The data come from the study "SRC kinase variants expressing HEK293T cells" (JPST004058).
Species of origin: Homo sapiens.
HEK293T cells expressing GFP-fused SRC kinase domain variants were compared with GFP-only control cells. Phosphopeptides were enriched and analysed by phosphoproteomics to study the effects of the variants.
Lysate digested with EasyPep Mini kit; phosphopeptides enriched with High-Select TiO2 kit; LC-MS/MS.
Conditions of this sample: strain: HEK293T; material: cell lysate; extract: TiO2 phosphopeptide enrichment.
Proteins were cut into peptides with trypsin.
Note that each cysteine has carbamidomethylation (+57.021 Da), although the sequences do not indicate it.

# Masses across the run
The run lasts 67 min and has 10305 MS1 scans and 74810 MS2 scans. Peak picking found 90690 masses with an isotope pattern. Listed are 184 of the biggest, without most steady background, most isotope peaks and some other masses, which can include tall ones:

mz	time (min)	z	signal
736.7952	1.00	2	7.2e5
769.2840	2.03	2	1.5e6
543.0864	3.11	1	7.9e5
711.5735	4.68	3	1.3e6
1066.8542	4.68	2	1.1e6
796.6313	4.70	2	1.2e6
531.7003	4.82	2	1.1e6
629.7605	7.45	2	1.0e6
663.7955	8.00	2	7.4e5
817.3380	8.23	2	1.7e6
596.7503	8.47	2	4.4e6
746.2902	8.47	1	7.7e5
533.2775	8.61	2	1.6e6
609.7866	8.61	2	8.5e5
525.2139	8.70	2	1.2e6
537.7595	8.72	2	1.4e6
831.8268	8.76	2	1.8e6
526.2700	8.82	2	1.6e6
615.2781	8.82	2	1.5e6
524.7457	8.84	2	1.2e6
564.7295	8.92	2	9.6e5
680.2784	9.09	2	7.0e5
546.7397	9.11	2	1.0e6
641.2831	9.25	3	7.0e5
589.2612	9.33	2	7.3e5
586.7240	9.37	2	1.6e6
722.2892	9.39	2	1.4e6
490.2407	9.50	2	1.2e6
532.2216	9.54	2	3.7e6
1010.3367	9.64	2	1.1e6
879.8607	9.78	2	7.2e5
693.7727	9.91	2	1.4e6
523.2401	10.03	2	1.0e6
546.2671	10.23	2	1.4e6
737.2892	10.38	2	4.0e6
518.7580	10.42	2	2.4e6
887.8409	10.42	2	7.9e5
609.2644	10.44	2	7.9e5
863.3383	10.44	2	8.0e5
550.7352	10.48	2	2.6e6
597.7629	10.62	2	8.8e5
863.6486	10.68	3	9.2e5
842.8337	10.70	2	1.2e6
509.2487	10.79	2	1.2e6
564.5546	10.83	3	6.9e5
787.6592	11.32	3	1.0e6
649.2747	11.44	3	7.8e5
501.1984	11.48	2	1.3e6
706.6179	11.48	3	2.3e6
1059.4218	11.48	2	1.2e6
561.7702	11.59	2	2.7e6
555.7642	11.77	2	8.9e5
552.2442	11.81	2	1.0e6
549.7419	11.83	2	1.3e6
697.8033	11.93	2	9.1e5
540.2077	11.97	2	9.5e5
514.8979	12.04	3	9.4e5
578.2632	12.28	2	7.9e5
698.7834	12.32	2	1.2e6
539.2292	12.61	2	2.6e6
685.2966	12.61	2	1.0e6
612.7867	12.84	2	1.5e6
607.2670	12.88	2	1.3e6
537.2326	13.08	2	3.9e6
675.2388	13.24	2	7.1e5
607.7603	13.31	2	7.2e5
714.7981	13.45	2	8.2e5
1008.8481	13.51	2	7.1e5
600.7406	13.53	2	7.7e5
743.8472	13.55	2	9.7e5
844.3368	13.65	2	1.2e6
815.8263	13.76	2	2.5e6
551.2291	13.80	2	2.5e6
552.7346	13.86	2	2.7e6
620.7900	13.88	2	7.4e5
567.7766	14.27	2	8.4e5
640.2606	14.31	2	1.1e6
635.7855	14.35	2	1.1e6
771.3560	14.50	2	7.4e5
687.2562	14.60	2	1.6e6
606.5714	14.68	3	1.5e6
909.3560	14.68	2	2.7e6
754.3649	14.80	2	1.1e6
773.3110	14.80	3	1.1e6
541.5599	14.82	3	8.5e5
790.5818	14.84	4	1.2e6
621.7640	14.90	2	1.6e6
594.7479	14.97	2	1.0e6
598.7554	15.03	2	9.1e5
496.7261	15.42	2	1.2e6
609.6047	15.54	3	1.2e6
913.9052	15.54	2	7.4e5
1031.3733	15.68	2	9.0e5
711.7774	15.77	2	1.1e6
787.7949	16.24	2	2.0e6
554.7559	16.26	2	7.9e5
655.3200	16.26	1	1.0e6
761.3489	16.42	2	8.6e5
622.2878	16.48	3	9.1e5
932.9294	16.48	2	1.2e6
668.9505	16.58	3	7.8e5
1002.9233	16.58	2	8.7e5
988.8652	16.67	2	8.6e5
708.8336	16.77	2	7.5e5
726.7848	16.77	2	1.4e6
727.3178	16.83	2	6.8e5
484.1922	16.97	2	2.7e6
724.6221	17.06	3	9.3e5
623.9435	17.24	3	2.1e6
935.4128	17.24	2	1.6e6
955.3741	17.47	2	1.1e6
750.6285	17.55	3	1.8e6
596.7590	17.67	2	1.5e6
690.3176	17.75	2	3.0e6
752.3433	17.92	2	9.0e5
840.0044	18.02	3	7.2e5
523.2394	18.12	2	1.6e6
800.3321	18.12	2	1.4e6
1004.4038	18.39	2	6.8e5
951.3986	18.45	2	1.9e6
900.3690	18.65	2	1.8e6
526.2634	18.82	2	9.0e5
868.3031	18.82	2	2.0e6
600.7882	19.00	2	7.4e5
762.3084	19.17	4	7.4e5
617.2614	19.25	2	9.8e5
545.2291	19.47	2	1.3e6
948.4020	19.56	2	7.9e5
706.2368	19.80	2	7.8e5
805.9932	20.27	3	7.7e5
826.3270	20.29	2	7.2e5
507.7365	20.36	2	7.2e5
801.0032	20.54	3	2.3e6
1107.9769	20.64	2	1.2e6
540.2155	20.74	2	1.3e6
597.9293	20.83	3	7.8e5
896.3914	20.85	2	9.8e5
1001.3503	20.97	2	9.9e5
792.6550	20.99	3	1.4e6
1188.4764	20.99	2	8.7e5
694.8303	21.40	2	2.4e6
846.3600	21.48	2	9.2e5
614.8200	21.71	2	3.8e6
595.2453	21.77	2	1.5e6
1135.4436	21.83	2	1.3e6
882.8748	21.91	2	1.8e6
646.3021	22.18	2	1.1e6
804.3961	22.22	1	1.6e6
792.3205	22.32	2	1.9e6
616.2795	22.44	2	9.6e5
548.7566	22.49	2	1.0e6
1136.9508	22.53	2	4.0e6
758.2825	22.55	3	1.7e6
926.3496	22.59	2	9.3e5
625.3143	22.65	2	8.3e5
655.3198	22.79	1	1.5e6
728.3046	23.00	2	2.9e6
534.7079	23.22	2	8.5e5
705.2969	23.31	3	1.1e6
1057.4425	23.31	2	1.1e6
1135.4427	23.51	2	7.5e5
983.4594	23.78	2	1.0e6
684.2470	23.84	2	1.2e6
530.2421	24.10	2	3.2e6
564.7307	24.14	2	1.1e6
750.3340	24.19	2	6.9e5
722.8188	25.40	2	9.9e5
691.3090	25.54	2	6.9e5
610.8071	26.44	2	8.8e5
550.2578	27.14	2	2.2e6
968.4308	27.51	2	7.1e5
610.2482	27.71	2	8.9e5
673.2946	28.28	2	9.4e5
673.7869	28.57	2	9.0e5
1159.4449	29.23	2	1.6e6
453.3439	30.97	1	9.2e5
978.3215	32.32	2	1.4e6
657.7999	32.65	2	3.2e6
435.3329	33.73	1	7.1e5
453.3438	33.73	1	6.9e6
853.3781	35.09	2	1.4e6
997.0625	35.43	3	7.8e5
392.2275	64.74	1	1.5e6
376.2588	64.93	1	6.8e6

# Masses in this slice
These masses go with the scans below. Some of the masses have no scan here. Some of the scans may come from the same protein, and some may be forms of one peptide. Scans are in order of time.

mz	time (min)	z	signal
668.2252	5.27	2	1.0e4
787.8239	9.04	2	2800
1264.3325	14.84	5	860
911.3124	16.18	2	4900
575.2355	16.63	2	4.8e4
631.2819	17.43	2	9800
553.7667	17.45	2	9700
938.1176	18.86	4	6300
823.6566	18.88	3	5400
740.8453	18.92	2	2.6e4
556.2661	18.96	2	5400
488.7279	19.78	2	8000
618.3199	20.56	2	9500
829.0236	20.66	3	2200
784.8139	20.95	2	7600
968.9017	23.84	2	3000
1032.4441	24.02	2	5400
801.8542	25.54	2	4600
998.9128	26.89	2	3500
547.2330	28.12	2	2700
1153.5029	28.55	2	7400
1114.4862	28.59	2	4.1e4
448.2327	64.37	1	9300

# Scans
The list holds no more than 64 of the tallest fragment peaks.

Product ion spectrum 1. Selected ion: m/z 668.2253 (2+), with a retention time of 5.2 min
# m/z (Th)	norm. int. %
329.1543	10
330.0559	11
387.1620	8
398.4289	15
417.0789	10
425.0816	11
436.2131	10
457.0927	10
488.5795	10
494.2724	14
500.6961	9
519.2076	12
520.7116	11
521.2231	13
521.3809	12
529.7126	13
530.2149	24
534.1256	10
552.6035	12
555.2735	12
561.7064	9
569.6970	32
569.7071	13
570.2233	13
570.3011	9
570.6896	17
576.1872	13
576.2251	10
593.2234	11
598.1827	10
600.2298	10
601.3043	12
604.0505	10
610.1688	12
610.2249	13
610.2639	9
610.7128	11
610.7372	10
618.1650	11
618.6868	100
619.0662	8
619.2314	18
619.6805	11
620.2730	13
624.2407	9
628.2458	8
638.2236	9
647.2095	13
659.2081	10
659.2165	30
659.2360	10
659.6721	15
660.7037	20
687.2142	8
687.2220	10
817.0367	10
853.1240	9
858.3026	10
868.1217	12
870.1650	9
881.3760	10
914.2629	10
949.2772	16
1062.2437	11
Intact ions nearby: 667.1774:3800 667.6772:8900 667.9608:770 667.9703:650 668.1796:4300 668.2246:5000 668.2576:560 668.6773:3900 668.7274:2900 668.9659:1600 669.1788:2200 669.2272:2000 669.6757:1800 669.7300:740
Possible peptides:
#1 DRDGY[+79.9663]SY[+79.9663]GSR (prob. 60%)
#2 DRDGY[+79.9663]S[+79.9663]YGSR (prob. 15%)
#3 DRDGY[+79.9663]SYGS[+79.9663]R (prob. 10%)
The peaks do not settle the modification site.
Explained peaks under the best match: 949.28: y7, 610.71: y9^2, 387.16: b3, 687.21: b5, 619.23: precursor-H3PO4^2, 659.22: precursor-H2O^2

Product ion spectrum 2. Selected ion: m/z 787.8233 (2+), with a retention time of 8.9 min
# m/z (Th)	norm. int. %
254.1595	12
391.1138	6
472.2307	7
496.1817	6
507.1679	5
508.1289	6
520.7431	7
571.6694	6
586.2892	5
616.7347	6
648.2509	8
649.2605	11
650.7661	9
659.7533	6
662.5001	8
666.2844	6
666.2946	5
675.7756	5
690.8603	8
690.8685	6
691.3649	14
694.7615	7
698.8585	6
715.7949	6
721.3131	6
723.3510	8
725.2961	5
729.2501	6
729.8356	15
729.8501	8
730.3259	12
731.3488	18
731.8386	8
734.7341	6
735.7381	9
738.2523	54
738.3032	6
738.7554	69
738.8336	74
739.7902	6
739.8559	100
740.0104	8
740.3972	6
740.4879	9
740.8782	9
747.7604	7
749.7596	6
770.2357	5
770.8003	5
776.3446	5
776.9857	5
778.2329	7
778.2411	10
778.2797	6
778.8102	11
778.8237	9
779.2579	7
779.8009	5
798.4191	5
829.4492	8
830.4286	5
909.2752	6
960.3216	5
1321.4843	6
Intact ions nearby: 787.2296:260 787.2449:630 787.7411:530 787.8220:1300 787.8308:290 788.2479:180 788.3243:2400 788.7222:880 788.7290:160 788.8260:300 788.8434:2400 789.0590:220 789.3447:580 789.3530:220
Possible peptides:
#1 RPSAS[+79.9663]S[+79.9663]PNNNTAAK (prob. 35%)
#2 RPS[+79.9663]ASS[+79.9663]PNNNTAAK (prob. 15%)
#3 RPS[+79.9663]AS[+79.9663]SPNNNTAAK (prob. 5%)
The peaks do not settle the modification site.
Explained peaks under the best match: 1321.48: y12, 254.16: b2, 648.25: b6-H3PO4, 738.83: precursor-H3PO4^2, 778.81: precursor-H2O^2

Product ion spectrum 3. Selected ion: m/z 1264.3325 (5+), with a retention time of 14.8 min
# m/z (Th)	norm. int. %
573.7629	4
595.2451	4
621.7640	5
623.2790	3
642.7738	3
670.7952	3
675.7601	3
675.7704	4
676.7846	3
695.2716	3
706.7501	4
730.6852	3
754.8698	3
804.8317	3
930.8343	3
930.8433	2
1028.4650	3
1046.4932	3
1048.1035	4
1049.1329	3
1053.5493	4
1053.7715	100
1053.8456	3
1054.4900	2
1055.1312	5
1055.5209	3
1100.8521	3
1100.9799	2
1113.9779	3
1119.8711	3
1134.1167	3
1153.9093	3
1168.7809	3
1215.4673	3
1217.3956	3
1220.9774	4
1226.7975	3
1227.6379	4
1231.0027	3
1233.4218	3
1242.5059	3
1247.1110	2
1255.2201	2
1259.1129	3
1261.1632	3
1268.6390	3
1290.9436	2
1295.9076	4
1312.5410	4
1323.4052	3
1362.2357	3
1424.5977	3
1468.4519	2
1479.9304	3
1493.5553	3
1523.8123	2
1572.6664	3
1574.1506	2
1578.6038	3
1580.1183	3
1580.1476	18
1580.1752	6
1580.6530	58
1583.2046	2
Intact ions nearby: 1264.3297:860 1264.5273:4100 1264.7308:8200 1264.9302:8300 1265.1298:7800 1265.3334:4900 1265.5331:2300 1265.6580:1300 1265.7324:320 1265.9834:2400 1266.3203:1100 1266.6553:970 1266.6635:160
Possible peptides: unassigned

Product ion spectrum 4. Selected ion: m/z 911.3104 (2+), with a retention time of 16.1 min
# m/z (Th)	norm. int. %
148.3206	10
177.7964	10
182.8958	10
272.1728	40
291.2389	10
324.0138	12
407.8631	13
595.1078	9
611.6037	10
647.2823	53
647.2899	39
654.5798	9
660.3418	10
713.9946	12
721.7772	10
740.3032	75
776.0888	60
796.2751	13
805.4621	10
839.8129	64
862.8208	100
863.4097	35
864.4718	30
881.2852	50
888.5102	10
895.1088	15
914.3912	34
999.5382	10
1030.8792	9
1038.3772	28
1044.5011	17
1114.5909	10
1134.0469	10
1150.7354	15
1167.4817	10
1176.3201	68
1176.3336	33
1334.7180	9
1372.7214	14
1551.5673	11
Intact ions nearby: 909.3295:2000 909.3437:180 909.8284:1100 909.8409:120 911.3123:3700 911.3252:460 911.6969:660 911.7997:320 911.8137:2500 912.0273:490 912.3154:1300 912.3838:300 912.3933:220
Possible peptides:
#1 GDQCCYSHS[+79.9663]PPT[+79.9663]PR (prob. 75%)
#2 GDQCCYS[+79.9663]HSPPT[+79.9663]PR (prob. 10%)
The peaks do not settle the modification site.
Explained peaks under the best match: 272.17: y2, 647.29: y5, 1038.38: y8, 796.28: y6-H2O, 1551.57: y12-H3PO4

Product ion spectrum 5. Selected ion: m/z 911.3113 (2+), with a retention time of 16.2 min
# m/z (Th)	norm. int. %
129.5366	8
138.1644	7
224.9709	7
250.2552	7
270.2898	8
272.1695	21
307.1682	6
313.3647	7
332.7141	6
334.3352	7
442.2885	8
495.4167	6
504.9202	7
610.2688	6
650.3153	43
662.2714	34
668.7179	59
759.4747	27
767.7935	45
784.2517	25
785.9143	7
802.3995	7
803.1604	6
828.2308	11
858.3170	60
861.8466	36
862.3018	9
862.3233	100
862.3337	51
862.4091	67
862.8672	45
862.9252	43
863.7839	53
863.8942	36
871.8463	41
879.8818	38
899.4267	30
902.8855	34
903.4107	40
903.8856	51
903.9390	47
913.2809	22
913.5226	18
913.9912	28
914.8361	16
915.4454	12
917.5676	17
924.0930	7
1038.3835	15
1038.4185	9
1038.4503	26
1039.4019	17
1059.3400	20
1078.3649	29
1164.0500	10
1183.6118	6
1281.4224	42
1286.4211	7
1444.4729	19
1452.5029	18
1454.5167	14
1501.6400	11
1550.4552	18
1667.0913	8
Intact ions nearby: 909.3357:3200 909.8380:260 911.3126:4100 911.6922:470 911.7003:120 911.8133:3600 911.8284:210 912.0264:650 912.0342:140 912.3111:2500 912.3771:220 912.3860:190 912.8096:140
Possible peptides:
#1 GDQCCYS[+79.9663]HS[+79.9663]PPTPR (prob. 30%)
#2 GDQCCYSHS[+79.9663]PPT[+79.9663]PR (prob. 20%)
#3 GDQCCY[+79.9663]SHS[+79.9663]PPTPR (prob. 5%)
The peaks do not settle the modification site.
Explained peaks under the best match: 272.17: y2, 1038.38: y8, 784.25: b6, 1550.46: b12, 862.32: precursor-H3PO4^2

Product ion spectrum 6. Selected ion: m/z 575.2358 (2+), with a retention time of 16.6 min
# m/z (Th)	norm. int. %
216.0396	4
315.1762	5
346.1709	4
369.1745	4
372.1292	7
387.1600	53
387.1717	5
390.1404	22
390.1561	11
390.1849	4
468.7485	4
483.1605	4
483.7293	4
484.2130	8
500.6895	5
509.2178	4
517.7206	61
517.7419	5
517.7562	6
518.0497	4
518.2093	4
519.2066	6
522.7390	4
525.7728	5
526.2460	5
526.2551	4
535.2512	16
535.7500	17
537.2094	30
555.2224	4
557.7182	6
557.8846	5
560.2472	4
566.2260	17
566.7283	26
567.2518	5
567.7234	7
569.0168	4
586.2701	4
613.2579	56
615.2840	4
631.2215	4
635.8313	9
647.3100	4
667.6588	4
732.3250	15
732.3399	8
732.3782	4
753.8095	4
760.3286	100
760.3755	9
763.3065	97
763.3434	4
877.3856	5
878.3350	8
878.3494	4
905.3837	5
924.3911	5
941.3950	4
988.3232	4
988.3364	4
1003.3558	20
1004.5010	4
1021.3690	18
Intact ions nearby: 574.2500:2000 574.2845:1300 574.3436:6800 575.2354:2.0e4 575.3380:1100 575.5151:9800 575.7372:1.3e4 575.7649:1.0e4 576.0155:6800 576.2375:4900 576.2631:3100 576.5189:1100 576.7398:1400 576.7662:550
Possible peptides:
#1 DRDPEFY[+79.9663]K (prob. 99%)
Explained peaks: 390.14: y2, 537.21: y3, 763.31: y5, 878.34: y6, 517.72: y7^2, 387.16: b3, 484.21: b4, 613.26: b5, 760.33: b6, 1003.36: b7, 372.13: y2-H2O, 526.25: precursor-H3PO4^2, 566.23: precursor-H2O^2, 566.73: precursor-NH3^2

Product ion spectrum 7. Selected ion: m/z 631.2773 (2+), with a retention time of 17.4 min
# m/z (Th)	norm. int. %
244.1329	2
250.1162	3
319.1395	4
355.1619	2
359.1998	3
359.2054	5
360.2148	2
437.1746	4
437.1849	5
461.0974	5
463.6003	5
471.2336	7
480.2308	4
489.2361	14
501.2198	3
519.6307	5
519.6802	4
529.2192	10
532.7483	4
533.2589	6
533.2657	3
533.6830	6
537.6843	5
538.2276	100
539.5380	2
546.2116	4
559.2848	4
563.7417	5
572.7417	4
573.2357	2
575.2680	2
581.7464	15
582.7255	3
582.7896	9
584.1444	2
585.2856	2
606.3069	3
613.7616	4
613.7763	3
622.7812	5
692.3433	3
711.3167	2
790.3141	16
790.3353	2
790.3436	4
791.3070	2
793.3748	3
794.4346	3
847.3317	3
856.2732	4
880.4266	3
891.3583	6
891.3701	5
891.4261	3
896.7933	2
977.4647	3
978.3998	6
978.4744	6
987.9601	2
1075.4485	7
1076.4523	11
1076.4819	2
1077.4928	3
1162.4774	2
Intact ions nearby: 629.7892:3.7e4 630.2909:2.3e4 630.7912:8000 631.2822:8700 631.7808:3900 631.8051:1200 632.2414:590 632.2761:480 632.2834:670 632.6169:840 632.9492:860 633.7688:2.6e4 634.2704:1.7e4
Possible peptides:
#1 VSPSTSYT[+79.9663]PSR (prob. 65%)
#2 VSPSTS[+79.9663]YTPSR (prob. 35%)
The peaks do not settle the modification site.
Explained peaks under the best match: 359.21: y3, 790.31: y6, 891.36: y7, 978.40: y8, 1075.45: y9, 538.23: y9^2, 1162.48: y10, 581.75: y10^2, 692.34: y6-H3PO4, 793.37: y7-H3PO4, 437.17: y7-H2O^2, 880.43: y8-H3PO4, 977.46: y9-H3PO4, 489.24: y9-H3PO4^2, 529.22: y9-H2O^2, 532.75: y10-H3PO4^2, 572.74: y10-H2O^2, 573.24: y10-NH3^2

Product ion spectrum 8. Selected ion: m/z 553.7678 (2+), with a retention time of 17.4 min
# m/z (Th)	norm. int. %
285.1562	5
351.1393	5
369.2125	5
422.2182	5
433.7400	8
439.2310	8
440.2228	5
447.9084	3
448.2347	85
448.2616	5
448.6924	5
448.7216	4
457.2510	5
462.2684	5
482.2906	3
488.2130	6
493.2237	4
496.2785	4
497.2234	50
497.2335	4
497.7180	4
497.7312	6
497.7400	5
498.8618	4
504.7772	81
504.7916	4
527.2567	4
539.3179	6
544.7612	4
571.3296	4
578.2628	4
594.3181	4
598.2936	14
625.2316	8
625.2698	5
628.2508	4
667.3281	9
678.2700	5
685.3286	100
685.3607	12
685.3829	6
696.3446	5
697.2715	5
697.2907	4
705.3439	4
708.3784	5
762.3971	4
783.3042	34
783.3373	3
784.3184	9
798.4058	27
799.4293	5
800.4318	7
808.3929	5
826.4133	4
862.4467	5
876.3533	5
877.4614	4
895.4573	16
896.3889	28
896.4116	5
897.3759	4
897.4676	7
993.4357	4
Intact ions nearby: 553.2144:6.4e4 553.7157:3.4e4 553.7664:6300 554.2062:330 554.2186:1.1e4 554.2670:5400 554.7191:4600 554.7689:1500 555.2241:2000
Possible peptides:
#1 LPISASHS[+79.9663]SK (prob. 45%)
#2 LPISASHSS[+79.9663]K (prob. 40%)
#3 LPISAS[+79.9663]HSSK (prob. 10%)
The peaks do not settle the modification site.
Explained peaks under the best match: 625.23: y5, 783.30: y7, 896.39: y8, 448.69: y8^2, 993.44: y9, 497.22: y9^2, 482.29: b5, 440.22: y4-H3PO4, 527.26: y5-H3PO4, 598.29: y6-H3PO4, 678.27: y6-H2O, 685.33: y7-H3PO4, 798.41: y8-H3PO4, 895.46: y9-H3PO4, 448.23: y9-H3PO4^2, 488.21: y9-H2O^2, 862.45: b9-H3PO4, 504.78: precursor-H3PO4^2, 544.76: precursor-H2O^2, 369.21: internal PISA

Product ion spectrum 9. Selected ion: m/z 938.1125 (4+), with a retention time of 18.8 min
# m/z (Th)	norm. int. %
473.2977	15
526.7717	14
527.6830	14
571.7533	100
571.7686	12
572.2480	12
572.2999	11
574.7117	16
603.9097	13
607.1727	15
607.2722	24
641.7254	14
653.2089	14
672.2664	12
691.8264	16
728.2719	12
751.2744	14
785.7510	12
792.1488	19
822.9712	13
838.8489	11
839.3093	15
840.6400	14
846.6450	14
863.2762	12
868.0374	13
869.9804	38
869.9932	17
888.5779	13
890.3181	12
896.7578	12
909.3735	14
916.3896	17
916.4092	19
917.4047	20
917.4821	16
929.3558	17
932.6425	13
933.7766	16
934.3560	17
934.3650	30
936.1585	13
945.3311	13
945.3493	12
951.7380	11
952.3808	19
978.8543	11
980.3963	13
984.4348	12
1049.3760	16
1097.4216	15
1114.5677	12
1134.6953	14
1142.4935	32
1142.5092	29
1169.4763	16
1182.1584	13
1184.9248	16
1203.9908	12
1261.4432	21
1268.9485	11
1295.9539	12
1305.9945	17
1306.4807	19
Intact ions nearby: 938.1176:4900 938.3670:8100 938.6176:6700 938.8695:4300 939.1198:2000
Possible peptides:
#1 QRSDDES[+79.9663]PSTSSGSS[+79.9663]DADQRDPAAPEPEEQEER (prob. 10%)
#2 QRS[+79.9663]DDES[+79.9663]PSTSSGSSDADQRDPAAPEPEEQEER (prob. 5%)
#3 QRSDDES[+79.9663]PSTSSGS[+79.9663]SDADQRDPAAPEPEEQEER (prob. 5%)
#4 QRSDDES[+79.9663]PSTSS[+79.9663]GSSDADQRDPAAPEPEEQEER (prob. 5%)
The peaks do not settle the modification site.
Explained peaks under the best match: 916.41: y7, 1142.49: y9, 571.75: y9^2, 607.27: y10^2, 751.27: b14^2, 1184.92: b21^2, 1268.95: b23^2, 869.99: b24^3, 945.35: b26^3, 1295.95: b24-NH3^2, 917.40: y7+i

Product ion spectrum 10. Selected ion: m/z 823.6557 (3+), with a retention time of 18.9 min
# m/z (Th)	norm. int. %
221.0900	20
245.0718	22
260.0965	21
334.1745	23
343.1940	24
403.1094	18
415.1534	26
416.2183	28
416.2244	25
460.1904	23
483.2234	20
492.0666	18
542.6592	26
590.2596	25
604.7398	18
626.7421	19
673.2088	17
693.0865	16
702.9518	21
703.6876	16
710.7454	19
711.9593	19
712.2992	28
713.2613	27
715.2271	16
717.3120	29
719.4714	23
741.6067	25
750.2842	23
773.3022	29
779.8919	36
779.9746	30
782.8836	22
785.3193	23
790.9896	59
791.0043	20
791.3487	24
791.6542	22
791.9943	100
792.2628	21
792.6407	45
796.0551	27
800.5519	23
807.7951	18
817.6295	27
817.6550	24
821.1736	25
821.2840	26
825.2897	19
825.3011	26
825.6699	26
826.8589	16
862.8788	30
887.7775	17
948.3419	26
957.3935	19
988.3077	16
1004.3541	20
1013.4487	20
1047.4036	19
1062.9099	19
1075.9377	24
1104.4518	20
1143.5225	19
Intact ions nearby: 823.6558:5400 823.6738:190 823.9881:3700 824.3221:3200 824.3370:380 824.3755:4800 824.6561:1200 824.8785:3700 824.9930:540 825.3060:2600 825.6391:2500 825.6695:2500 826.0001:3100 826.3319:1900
Possible peptides:
#1 YGLQDSDEEEEEHPS[+79.9663]KTST[+79.9663]K (prob. 25%)
#2 YGLQDSDEEEEEHPS[+79.9663]KTS[+79.9663]TK (prob. 20%)
#3 YGLQDSDEEEEEHPS[+79.9663]KT[+79.9663]STK (prob. 10%)
#4 YGLQDS[+79.9663]DEEEEEHPS[+79.9663]KTSTK (prob. 5%)
The peaks do not settle the modification site.
Explained peaks under the best match: 415.15: y3, 1004.35: y16^2, 750.28: y18^3, 221.09: b2, 334.17: b3, 1075.94: y18-H3PO4^2, 1104.45: y19-H3PO4^2, 1062.91: b18-NH3^2, 790.99: precursor-H3PO4^3, 817.66: precursor-H2O^3

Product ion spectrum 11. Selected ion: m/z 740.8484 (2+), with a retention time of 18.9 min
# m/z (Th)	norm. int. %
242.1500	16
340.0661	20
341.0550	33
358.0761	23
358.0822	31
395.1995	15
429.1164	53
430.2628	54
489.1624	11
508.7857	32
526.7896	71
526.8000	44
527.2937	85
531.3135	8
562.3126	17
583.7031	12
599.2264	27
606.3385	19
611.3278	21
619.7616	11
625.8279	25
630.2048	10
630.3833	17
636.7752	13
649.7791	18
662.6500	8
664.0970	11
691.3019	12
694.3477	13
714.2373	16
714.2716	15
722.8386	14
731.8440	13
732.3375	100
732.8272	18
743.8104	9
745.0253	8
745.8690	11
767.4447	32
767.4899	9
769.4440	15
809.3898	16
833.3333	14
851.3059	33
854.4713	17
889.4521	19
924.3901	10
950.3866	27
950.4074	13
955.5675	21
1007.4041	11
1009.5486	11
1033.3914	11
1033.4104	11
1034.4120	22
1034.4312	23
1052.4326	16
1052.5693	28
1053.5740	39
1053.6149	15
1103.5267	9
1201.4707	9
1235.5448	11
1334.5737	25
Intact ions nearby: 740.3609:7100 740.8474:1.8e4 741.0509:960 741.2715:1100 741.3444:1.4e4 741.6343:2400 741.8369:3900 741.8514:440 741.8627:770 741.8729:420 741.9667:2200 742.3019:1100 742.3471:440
Possible peptides:
#1 Y[+79.9663]NAPTSHVTPSVK (prob. 99%)
Explained peaks: 430.26: y4, 531.31: y5, 630.38: y6, 767.44: y7, 854.47: y8, 1052.57: y10, 526.79: y10^2, 562.31: y11^2, 358.08: b2, 429.12: b3, 714.24: b6, 851.31: b7, 950.39: b8, 1334.57: b12, 340.07: b2-H2O, 341.06: b2-NH3, 1033.41: b9-H2O, 1034.41: b9-NH3, 731.84: precursor-H2O^2, 732.34: precursor-NH3^2, 527.29: y10^2+i

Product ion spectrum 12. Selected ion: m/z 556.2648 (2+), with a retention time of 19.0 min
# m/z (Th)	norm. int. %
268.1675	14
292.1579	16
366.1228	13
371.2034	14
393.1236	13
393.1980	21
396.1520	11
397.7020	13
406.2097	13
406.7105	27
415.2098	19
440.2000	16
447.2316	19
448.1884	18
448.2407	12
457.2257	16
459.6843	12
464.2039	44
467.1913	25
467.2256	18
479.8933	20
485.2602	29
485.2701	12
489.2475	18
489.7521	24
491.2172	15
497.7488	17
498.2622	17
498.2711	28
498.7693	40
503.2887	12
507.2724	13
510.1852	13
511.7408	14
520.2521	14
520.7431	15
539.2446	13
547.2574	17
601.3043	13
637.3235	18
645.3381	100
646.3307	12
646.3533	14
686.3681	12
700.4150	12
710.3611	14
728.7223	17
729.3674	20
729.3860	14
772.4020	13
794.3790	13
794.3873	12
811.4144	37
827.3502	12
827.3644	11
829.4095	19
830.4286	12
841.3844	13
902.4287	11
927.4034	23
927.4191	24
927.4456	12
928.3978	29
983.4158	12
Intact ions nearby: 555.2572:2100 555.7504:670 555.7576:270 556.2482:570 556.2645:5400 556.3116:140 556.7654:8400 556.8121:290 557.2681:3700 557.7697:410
Possible peptides:
#1 ALT[+79.9663]TPTHYK (prob. 50%)
#2 ALTT[+79.9663]PTHYK (prob. 50%)
The peaks do not settle the modification site.
Explained peaks under the best match: 447.23: y3, 645.34: y5, 927.40: y7, 464.20: y7^2, 520.74: y8^2, 467.19: b4, 729.37: y6-NH3, 829.41: y7-H3PO4, 415.21: y7-H3PO4^2, 511.74: y8-H2O^2, 268.17: b3-H3PO4, 507.27: precursor-H3PO4^2, 547.26: precursor-H2O^2, 396.15: internal LT[+79.9663]T

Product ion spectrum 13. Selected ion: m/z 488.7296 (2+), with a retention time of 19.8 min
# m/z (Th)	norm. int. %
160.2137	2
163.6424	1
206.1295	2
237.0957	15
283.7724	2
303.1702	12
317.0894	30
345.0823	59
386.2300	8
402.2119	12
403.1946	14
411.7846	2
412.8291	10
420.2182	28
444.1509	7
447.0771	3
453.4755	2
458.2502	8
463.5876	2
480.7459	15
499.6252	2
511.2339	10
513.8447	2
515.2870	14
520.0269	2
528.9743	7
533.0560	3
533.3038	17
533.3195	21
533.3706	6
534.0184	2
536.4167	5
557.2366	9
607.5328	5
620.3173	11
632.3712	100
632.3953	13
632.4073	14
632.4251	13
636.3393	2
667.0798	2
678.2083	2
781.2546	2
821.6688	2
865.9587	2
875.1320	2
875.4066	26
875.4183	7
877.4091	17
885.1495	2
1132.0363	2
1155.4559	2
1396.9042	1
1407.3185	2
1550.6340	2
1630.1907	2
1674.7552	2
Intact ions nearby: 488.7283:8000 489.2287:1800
Possible peptides:
#1 TY[+79.9663]VISASR (prob. 99%)
Explained peaks: 420.22: y4, 533.30: y5, 632.37: y6, 875.41: y7, 345.08: b2, 444.15: b3, 557.24: b4, 402.21: y4-H2O, 403.19: y4-NH3, 515.29: y5-H2O, 317.09: a2

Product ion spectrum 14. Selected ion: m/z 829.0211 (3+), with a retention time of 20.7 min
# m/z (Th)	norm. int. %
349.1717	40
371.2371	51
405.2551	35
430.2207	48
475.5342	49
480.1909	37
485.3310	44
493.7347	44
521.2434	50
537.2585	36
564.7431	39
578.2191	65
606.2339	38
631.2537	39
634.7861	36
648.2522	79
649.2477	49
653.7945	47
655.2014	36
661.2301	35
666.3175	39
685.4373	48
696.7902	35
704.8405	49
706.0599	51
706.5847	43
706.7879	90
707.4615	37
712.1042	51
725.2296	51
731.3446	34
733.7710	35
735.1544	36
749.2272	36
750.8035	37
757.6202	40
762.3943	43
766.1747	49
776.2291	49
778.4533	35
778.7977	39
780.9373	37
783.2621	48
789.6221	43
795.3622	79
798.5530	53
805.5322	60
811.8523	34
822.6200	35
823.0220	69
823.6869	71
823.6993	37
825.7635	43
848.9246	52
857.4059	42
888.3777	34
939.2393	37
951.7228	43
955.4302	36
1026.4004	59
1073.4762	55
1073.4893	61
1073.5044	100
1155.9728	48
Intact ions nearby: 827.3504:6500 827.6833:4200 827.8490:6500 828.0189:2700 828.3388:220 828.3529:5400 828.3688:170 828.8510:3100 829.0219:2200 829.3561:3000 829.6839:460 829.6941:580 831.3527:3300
Possible peptides:
#1 S[+79.9663]REQSSEAAETGVSENEENPVR (prob. 35%)
#2 SREQSS[+79.9663]EAAETGVSENEENPVR (prob. 30%)
#3 SREQS[+79.9663]SEAAETGVSENEENPVR (prob. 25%)
The peaks do not settle the modification site.
Explained peaks under the best match: 371.24: y3, 857.41: y7, 493.73: y8^2, 1073.49: y9, 1026.40: b9, 578.22: b10^2, 706.79: b13^2, 1155.97: b21^2, 648.25: b12-H2O^2, 823.02: precursor-H2O^3

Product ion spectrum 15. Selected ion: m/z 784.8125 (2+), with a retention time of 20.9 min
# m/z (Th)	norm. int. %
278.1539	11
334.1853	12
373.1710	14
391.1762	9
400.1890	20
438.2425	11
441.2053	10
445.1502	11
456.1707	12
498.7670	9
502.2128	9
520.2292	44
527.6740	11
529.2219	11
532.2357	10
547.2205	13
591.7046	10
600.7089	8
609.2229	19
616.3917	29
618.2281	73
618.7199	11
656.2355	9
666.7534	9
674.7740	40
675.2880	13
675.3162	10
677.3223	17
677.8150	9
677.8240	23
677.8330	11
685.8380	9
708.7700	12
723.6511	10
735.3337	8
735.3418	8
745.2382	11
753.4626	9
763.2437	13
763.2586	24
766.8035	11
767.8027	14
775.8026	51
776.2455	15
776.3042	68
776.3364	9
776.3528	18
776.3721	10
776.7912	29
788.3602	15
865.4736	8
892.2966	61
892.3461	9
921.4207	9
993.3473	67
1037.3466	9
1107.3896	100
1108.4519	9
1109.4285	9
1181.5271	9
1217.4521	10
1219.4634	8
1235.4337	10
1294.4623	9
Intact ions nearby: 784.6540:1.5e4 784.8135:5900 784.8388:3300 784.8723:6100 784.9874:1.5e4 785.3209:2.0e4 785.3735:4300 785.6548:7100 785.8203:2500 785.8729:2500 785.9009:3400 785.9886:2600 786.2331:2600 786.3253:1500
Possible peptides:
#1 YGLQNTEY[+79.9663]EDEK (prob. 99%)
Explained peaks: 391.18: y3, 520.23: y4, 763.26: y5, 892.30: y6, 993.35: y7, 1107.39: y8, 1235.43: y9, 618.23: y9^2, 674.77: y10^2, 677.32: b6, 373.17: y3-H2O, 502.21: y4-H2O, 745.24: y5-H2O, 1217.45: y9-H2O, 609.22: y9-H2O^2, 788.36: b7-H2O, 775.80: precursor-H2O^2, 776.30: precursor-NH3^2

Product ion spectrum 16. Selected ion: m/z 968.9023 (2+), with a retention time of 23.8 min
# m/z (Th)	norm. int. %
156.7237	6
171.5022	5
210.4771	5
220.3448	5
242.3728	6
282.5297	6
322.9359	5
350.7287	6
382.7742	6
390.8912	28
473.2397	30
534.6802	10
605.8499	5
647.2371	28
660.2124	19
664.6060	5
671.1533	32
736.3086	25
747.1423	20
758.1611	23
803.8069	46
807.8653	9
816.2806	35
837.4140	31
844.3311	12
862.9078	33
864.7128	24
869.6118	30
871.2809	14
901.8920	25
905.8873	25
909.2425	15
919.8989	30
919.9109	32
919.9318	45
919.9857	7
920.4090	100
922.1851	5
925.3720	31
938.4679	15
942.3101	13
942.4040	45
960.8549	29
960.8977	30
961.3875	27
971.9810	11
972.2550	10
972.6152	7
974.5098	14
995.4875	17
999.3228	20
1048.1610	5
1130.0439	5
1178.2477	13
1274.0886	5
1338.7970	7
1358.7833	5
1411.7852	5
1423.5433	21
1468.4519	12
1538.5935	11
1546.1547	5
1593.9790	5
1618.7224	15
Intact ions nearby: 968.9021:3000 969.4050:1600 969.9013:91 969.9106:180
Possible peptides:
#1 S[+79.9663]HS[+79.9663]QASLAGPGPVDPSNR (prob. 40%)
#2 S[+79.9663]HSQAS[+79.9663]LAGPGPVDPSNR (prob. 35%)
#3 SHS[+79.9663]QAS[+79.9663]LAGPGPVDPSNR (prob. 10%)
The peaks do not settle the modification site.
Explained peaks under the best match: 473.24: y4, 938.47: y9, 995.49: y10, 671.15: b5, 871.28: b7, 942.31: b8, 999.32: b9, 807.87: y16-H2O^2, 660.21: b6-H3PO4, 844.33: b8-H3PO4, 919.91: precursor-H3PO4^2

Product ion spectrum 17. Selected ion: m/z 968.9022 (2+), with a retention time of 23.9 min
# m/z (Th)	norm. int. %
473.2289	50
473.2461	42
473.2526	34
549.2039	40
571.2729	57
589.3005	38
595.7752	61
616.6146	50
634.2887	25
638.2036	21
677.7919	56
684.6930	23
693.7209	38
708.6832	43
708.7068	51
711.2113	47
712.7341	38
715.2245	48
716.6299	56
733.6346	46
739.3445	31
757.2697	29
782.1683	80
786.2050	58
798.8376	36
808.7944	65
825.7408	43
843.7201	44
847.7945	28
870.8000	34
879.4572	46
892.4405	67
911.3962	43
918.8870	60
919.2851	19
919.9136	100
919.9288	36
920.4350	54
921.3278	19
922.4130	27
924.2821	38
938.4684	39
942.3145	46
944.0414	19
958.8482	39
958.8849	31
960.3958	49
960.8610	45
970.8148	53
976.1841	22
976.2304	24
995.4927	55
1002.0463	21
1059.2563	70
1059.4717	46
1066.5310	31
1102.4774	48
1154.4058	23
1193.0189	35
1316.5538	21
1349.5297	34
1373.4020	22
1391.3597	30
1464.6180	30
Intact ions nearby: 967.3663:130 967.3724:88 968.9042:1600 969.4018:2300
Possible peptides:
#1 S[+79.9663]HSQAS[+79.9663]LAGPGPVDPSNR (prob. 60%)
#2 S[+79.9663]HS[+79.9663]QASLAGPGPVDPSNR (prob. 20%)
#3 SHS[+79.9663]QAS[+79.9663]LAGPGPVDPSNR (prob. 10%)
The peaks do not settle the modification site.
Explained peaks under the best match: 473.25: y4, 938.47: y9, 995.49: y10, 1066.53: y11, 942.31: b8, 1349.53: b13, 919.91: precursor-H3PO4^2, 960.40: precursor-NH3^2

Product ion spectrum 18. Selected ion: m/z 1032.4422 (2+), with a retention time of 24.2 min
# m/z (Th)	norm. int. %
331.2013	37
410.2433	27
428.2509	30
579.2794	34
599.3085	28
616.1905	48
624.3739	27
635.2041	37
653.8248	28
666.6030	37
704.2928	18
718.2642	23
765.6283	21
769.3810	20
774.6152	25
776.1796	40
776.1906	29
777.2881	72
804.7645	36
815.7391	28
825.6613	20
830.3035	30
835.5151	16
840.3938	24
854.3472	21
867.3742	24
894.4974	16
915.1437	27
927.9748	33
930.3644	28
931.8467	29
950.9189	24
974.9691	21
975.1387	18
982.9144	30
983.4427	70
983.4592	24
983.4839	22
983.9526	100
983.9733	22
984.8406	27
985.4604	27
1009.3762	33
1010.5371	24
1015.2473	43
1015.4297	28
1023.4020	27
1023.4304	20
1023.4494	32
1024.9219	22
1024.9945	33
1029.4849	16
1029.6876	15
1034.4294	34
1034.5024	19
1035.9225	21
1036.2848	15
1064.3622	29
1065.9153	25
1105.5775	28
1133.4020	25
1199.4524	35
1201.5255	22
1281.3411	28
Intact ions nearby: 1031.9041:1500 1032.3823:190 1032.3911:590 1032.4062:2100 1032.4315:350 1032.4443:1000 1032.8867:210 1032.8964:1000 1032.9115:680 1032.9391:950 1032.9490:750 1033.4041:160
Possible peptides:
#1 S[+79.9663]RSQSRS[+79.9663]NS[+79.9663]PLPVPPSK (prob. 10%)
#2 S[+79.9663]RSQS[+79.9663]RSNS[+79.9663]PLPVPPSK (prob. 10%)
#3 S[+79.9663]RS[+79.9663]QSRSNS[+79.9663]PLPVPPSK (prob. 10%)
#4 SRS[+79.9663]QSRS[+79.9663]NS[+79.9663]PLPVPPSK (prob. 5%)
The peaks do not settle the modification site.
Explained peaks under the best match: 331.20: y3, 428.25: y4, 624.37: y6, 410.24: y4-H2O, 983.48: y9-H2O, 983.44: precursor-H3PO4^2, 1023.43: precursor-H2O^2, 983.95: precursor-H3PO4^2+i

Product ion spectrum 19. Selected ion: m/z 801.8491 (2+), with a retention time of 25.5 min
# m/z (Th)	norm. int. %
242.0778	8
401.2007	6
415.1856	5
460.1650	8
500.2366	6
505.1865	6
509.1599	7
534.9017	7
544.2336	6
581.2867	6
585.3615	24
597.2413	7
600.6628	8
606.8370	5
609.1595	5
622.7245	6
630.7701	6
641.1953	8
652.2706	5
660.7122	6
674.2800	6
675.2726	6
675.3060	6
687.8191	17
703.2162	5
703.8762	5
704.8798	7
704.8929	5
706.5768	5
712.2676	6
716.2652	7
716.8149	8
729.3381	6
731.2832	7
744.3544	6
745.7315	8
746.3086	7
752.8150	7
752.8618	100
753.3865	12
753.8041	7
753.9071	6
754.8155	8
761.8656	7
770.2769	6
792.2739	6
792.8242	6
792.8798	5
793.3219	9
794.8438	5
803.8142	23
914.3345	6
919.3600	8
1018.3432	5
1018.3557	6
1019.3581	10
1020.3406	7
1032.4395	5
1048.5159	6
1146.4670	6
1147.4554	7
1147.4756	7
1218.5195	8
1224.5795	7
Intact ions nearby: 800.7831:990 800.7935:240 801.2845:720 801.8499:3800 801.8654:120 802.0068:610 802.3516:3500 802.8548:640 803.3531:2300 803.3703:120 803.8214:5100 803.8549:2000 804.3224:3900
Possible peptides:
#1 RGS[+79.9663]LS[+79.9663]NAGDPEIVK (prob. 60%)
Explained peaks: 585.36: y5, 1018.34: b9, 622.72: b11^2, 1146.47: b11-H3PO4, 752.86: precursor-H3PO4^2, 793.32: precursor-NH3^2, 1147.48: b11-H3PO4+i

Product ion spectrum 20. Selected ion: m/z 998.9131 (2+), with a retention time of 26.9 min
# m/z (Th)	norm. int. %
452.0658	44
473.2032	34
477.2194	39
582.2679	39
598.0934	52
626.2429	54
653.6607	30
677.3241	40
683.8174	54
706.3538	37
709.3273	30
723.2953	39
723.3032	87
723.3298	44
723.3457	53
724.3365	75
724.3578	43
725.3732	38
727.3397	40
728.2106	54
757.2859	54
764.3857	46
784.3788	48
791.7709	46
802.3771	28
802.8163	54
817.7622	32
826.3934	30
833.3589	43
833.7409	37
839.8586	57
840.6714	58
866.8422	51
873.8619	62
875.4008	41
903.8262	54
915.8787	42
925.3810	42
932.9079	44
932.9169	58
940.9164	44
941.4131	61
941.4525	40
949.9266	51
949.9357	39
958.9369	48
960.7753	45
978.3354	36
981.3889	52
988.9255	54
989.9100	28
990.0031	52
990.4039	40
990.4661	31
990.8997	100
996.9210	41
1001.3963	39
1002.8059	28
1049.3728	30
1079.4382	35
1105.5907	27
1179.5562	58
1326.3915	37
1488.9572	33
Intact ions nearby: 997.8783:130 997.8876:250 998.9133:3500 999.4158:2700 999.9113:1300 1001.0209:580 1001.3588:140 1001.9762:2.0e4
Possible peptides:
#1 QSHAASAAPQAS[+79.9663]SPPDYTM (prob. 45%)
#2 QSHAASAAPQASS[+79.9663]PPDYTM (prob. 30%)
The peaks do not settle the modification site.
Explained peaks under the best match: 626.24: y5, 723.30: y6, 582.27: b6, 724.34: b8, 873.86: b17^2, 477.22: b5-H2O, 875.40: b18-H3PO4^2, 915.88: b18-NH3^2, 949.93: precursor-H3PO4^2, 989.91: precursor-H2O^2, 990.40: precursor-NH3^2

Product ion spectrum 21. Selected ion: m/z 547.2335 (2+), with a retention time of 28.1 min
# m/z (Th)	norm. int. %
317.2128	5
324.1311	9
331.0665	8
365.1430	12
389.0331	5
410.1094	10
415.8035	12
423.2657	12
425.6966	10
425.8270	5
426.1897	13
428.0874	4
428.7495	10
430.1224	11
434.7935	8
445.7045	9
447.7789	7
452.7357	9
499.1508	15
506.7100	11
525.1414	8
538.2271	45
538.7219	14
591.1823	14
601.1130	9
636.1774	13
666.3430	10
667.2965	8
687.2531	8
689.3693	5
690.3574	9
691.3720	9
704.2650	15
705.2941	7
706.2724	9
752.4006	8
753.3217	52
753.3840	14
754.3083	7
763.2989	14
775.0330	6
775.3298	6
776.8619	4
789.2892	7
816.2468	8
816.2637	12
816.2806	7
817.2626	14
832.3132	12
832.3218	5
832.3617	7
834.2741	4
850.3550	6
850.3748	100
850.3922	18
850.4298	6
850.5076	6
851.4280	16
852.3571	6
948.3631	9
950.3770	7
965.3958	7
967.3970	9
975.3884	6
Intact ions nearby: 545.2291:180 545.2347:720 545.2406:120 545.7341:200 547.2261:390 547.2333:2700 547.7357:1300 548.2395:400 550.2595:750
Possible peptides:
#1 QDPSY[+79.9663]YLK (prob. 90%)
#2 QDPSYY[+79.9663]LK (prob. 5%)
The peaks do not settle the modification site.
Explained peaks under the best match: 423.27: y3, 753.32: y5, 850.37: y6, 425.70: y6^2, 965.40: y7, 834.27: b6, 832.36: y6-H2O, 948.36: y7-NH3, 816.26: b6-H2O, 538.23: precursor-H2O^2, 538.72: precursor-NH3^2, 591.18: internal PSY[+79.9663]Y

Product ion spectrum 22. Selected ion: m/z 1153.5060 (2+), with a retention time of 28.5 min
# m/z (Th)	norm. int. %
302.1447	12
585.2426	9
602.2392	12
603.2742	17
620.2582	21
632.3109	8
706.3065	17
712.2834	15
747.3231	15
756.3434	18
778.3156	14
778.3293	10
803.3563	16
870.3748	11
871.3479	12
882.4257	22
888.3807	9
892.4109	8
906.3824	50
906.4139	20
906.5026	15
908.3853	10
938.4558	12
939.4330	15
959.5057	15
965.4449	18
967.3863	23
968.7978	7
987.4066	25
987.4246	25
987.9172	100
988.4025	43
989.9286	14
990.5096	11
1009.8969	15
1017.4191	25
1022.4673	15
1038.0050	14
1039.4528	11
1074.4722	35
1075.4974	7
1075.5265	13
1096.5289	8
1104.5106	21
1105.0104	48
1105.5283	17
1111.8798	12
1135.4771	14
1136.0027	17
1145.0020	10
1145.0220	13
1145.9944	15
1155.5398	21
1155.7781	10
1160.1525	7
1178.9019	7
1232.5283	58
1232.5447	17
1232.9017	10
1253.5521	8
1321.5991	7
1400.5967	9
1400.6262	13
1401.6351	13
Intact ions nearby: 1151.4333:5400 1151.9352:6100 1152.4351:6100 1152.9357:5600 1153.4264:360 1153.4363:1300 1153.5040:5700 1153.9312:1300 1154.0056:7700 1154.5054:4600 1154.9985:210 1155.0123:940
Possible peptides:
#1 EAASSSSGTQPAPPAPAS[+79.9663]PWDSK (prob. 65%)
#2 EAASSSSGTQPAPPAPASPWDS[+79.9663]K (prob. 20%)
The peaks do not settle the modification site.
Explained peaks under the best match: 632.31: y5, 967.39: y8, 1135.48: y10, 1232.53: y11, 1400.63: y13, 620.26: b7, 778.32: b9, 906.38: b10, 1074.47: b12, 756.34: y14-NH3^2, 602.24: b7-H2O, 888.38: b10-H2O, 1321.60: b15-H2O, 1104.51: precursor-H3PO4^2, 1145.00: precursor-NH3^2, 1105.01: precursor-H3PO4^2+i, 1401.64: y13+i

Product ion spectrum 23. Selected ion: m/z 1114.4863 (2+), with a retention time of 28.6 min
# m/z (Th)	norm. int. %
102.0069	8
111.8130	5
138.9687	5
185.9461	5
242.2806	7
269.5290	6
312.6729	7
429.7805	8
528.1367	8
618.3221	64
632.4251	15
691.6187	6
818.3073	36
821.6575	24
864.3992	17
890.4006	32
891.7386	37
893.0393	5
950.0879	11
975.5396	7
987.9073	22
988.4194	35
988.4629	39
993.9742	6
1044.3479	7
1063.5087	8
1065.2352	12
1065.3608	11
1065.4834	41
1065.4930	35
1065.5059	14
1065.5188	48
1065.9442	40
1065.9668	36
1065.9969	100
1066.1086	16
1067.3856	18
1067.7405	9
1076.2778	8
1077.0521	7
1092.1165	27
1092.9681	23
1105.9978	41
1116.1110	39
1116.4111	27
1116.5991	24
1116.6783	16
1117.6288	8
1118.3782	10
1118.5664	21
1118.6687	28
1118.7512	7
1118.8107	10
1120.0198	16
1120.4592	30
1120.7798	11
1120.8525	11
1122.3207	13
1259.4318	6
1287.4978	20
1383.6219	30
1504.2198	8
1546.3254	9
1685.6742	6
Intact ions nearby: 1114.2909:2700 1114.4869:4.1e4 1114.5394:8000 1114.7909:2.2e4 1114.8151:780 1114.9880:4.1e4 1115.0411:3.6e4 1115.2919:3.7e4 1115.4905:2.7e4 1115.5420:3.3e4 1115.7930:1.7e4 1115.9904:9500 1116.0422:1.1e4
Possible peptides: unidentified

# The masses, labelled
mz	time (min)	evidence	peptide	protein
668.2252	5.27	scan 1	DRDGY[+79.9663]SY[+79.9663]GSR (site uncertain)	SRSF6
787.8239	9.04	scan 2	RPSAS[+79.9663]S[+79.9663]PNNNTAAK (only a guess)	PHF2, if the peptide is right
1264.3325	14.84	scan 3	unlabelled	-
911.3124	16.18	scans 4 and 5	GDQCCYSHS[+79.9663]PPT[+79.9663]PR (site uncertain)	TRMT1
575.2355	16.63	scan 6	DRDPEFY[+79.9663]K	NOC2L
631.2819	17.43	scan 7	VSPSTSYT[+79.9663]PSR (site uncertain)	MCMBP
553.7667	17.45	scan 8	LPISASHS[+79.9663]SK (site uncertain)	NUP98
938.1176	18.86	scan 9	QRSDDES[+79.9663]PSTSSGSS[+79.9663]DADQRDPAAPEPEEQEER (only a guess)	UBE2E3, if the peptide is right
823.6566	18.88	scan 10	YGLQDSDEEEEEHPS[+79.9663]KTST[+79.9663]K (only a guess)	NUP98, if the peptide is right
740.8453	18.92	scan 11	Y[+79.9663]NAPTSHVTPSVK	SPAG9
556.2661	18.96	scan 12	ALT[+79.9663]TPTHYK (site uncertain)	NUP98
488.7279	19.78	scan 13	TY[+79.9663]VISASR	KIF14
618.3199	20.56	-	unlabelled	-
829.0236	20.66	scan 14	S[+79.9663]REQSSEAAETGVSENEENPVR (site uncertain)	PDS5A
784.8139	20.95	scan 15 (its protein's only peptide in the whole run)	YGLQNTEY[+79.9663]EDEK	AGGF1 (rests on one peptide)
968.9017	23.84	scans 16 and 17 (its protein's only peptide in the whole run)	S[+79.9663]HSQAS[+79.9663]LAGPGPVDPSNR (site uncertain)	CGN (or a close relative) (rests on one peptide)
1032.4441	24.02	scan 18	S[+79.9663]RSQSRS[+79.9663]NS[+79.9663]PLPVPPSK (only a guess)	SRSF6, if the peptide is right
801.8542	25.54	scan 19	RGS[+79.9663]LS[+79.9663]NAGDPEIVK (uncertain)	NRDC, if the peptide is right
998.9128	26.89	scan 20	QSHAASAAPQAS[+79.9663]SPPDYTM (only a guess)	FUBP3, if the peptide is right
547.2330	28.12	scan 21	QDPSY[+79.9663]YLK (site uncertain)	PPIL2
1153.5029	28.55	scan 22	EAASSSSGTQPAPPAPAS[+79.9663]PWDSK (site uncertain)	SCAF1
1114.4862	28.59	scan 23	unlabelled	-
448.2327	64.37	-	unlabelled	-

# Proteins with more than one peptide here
- Scans 8 and 12: 2 peptides of Nuclear pore complex protein Nup98-Nup96 (NUP98, P52948). These scans cover residues 543-551 and 1031-1040 of its 1817 residues. Scan 10 may belong here too.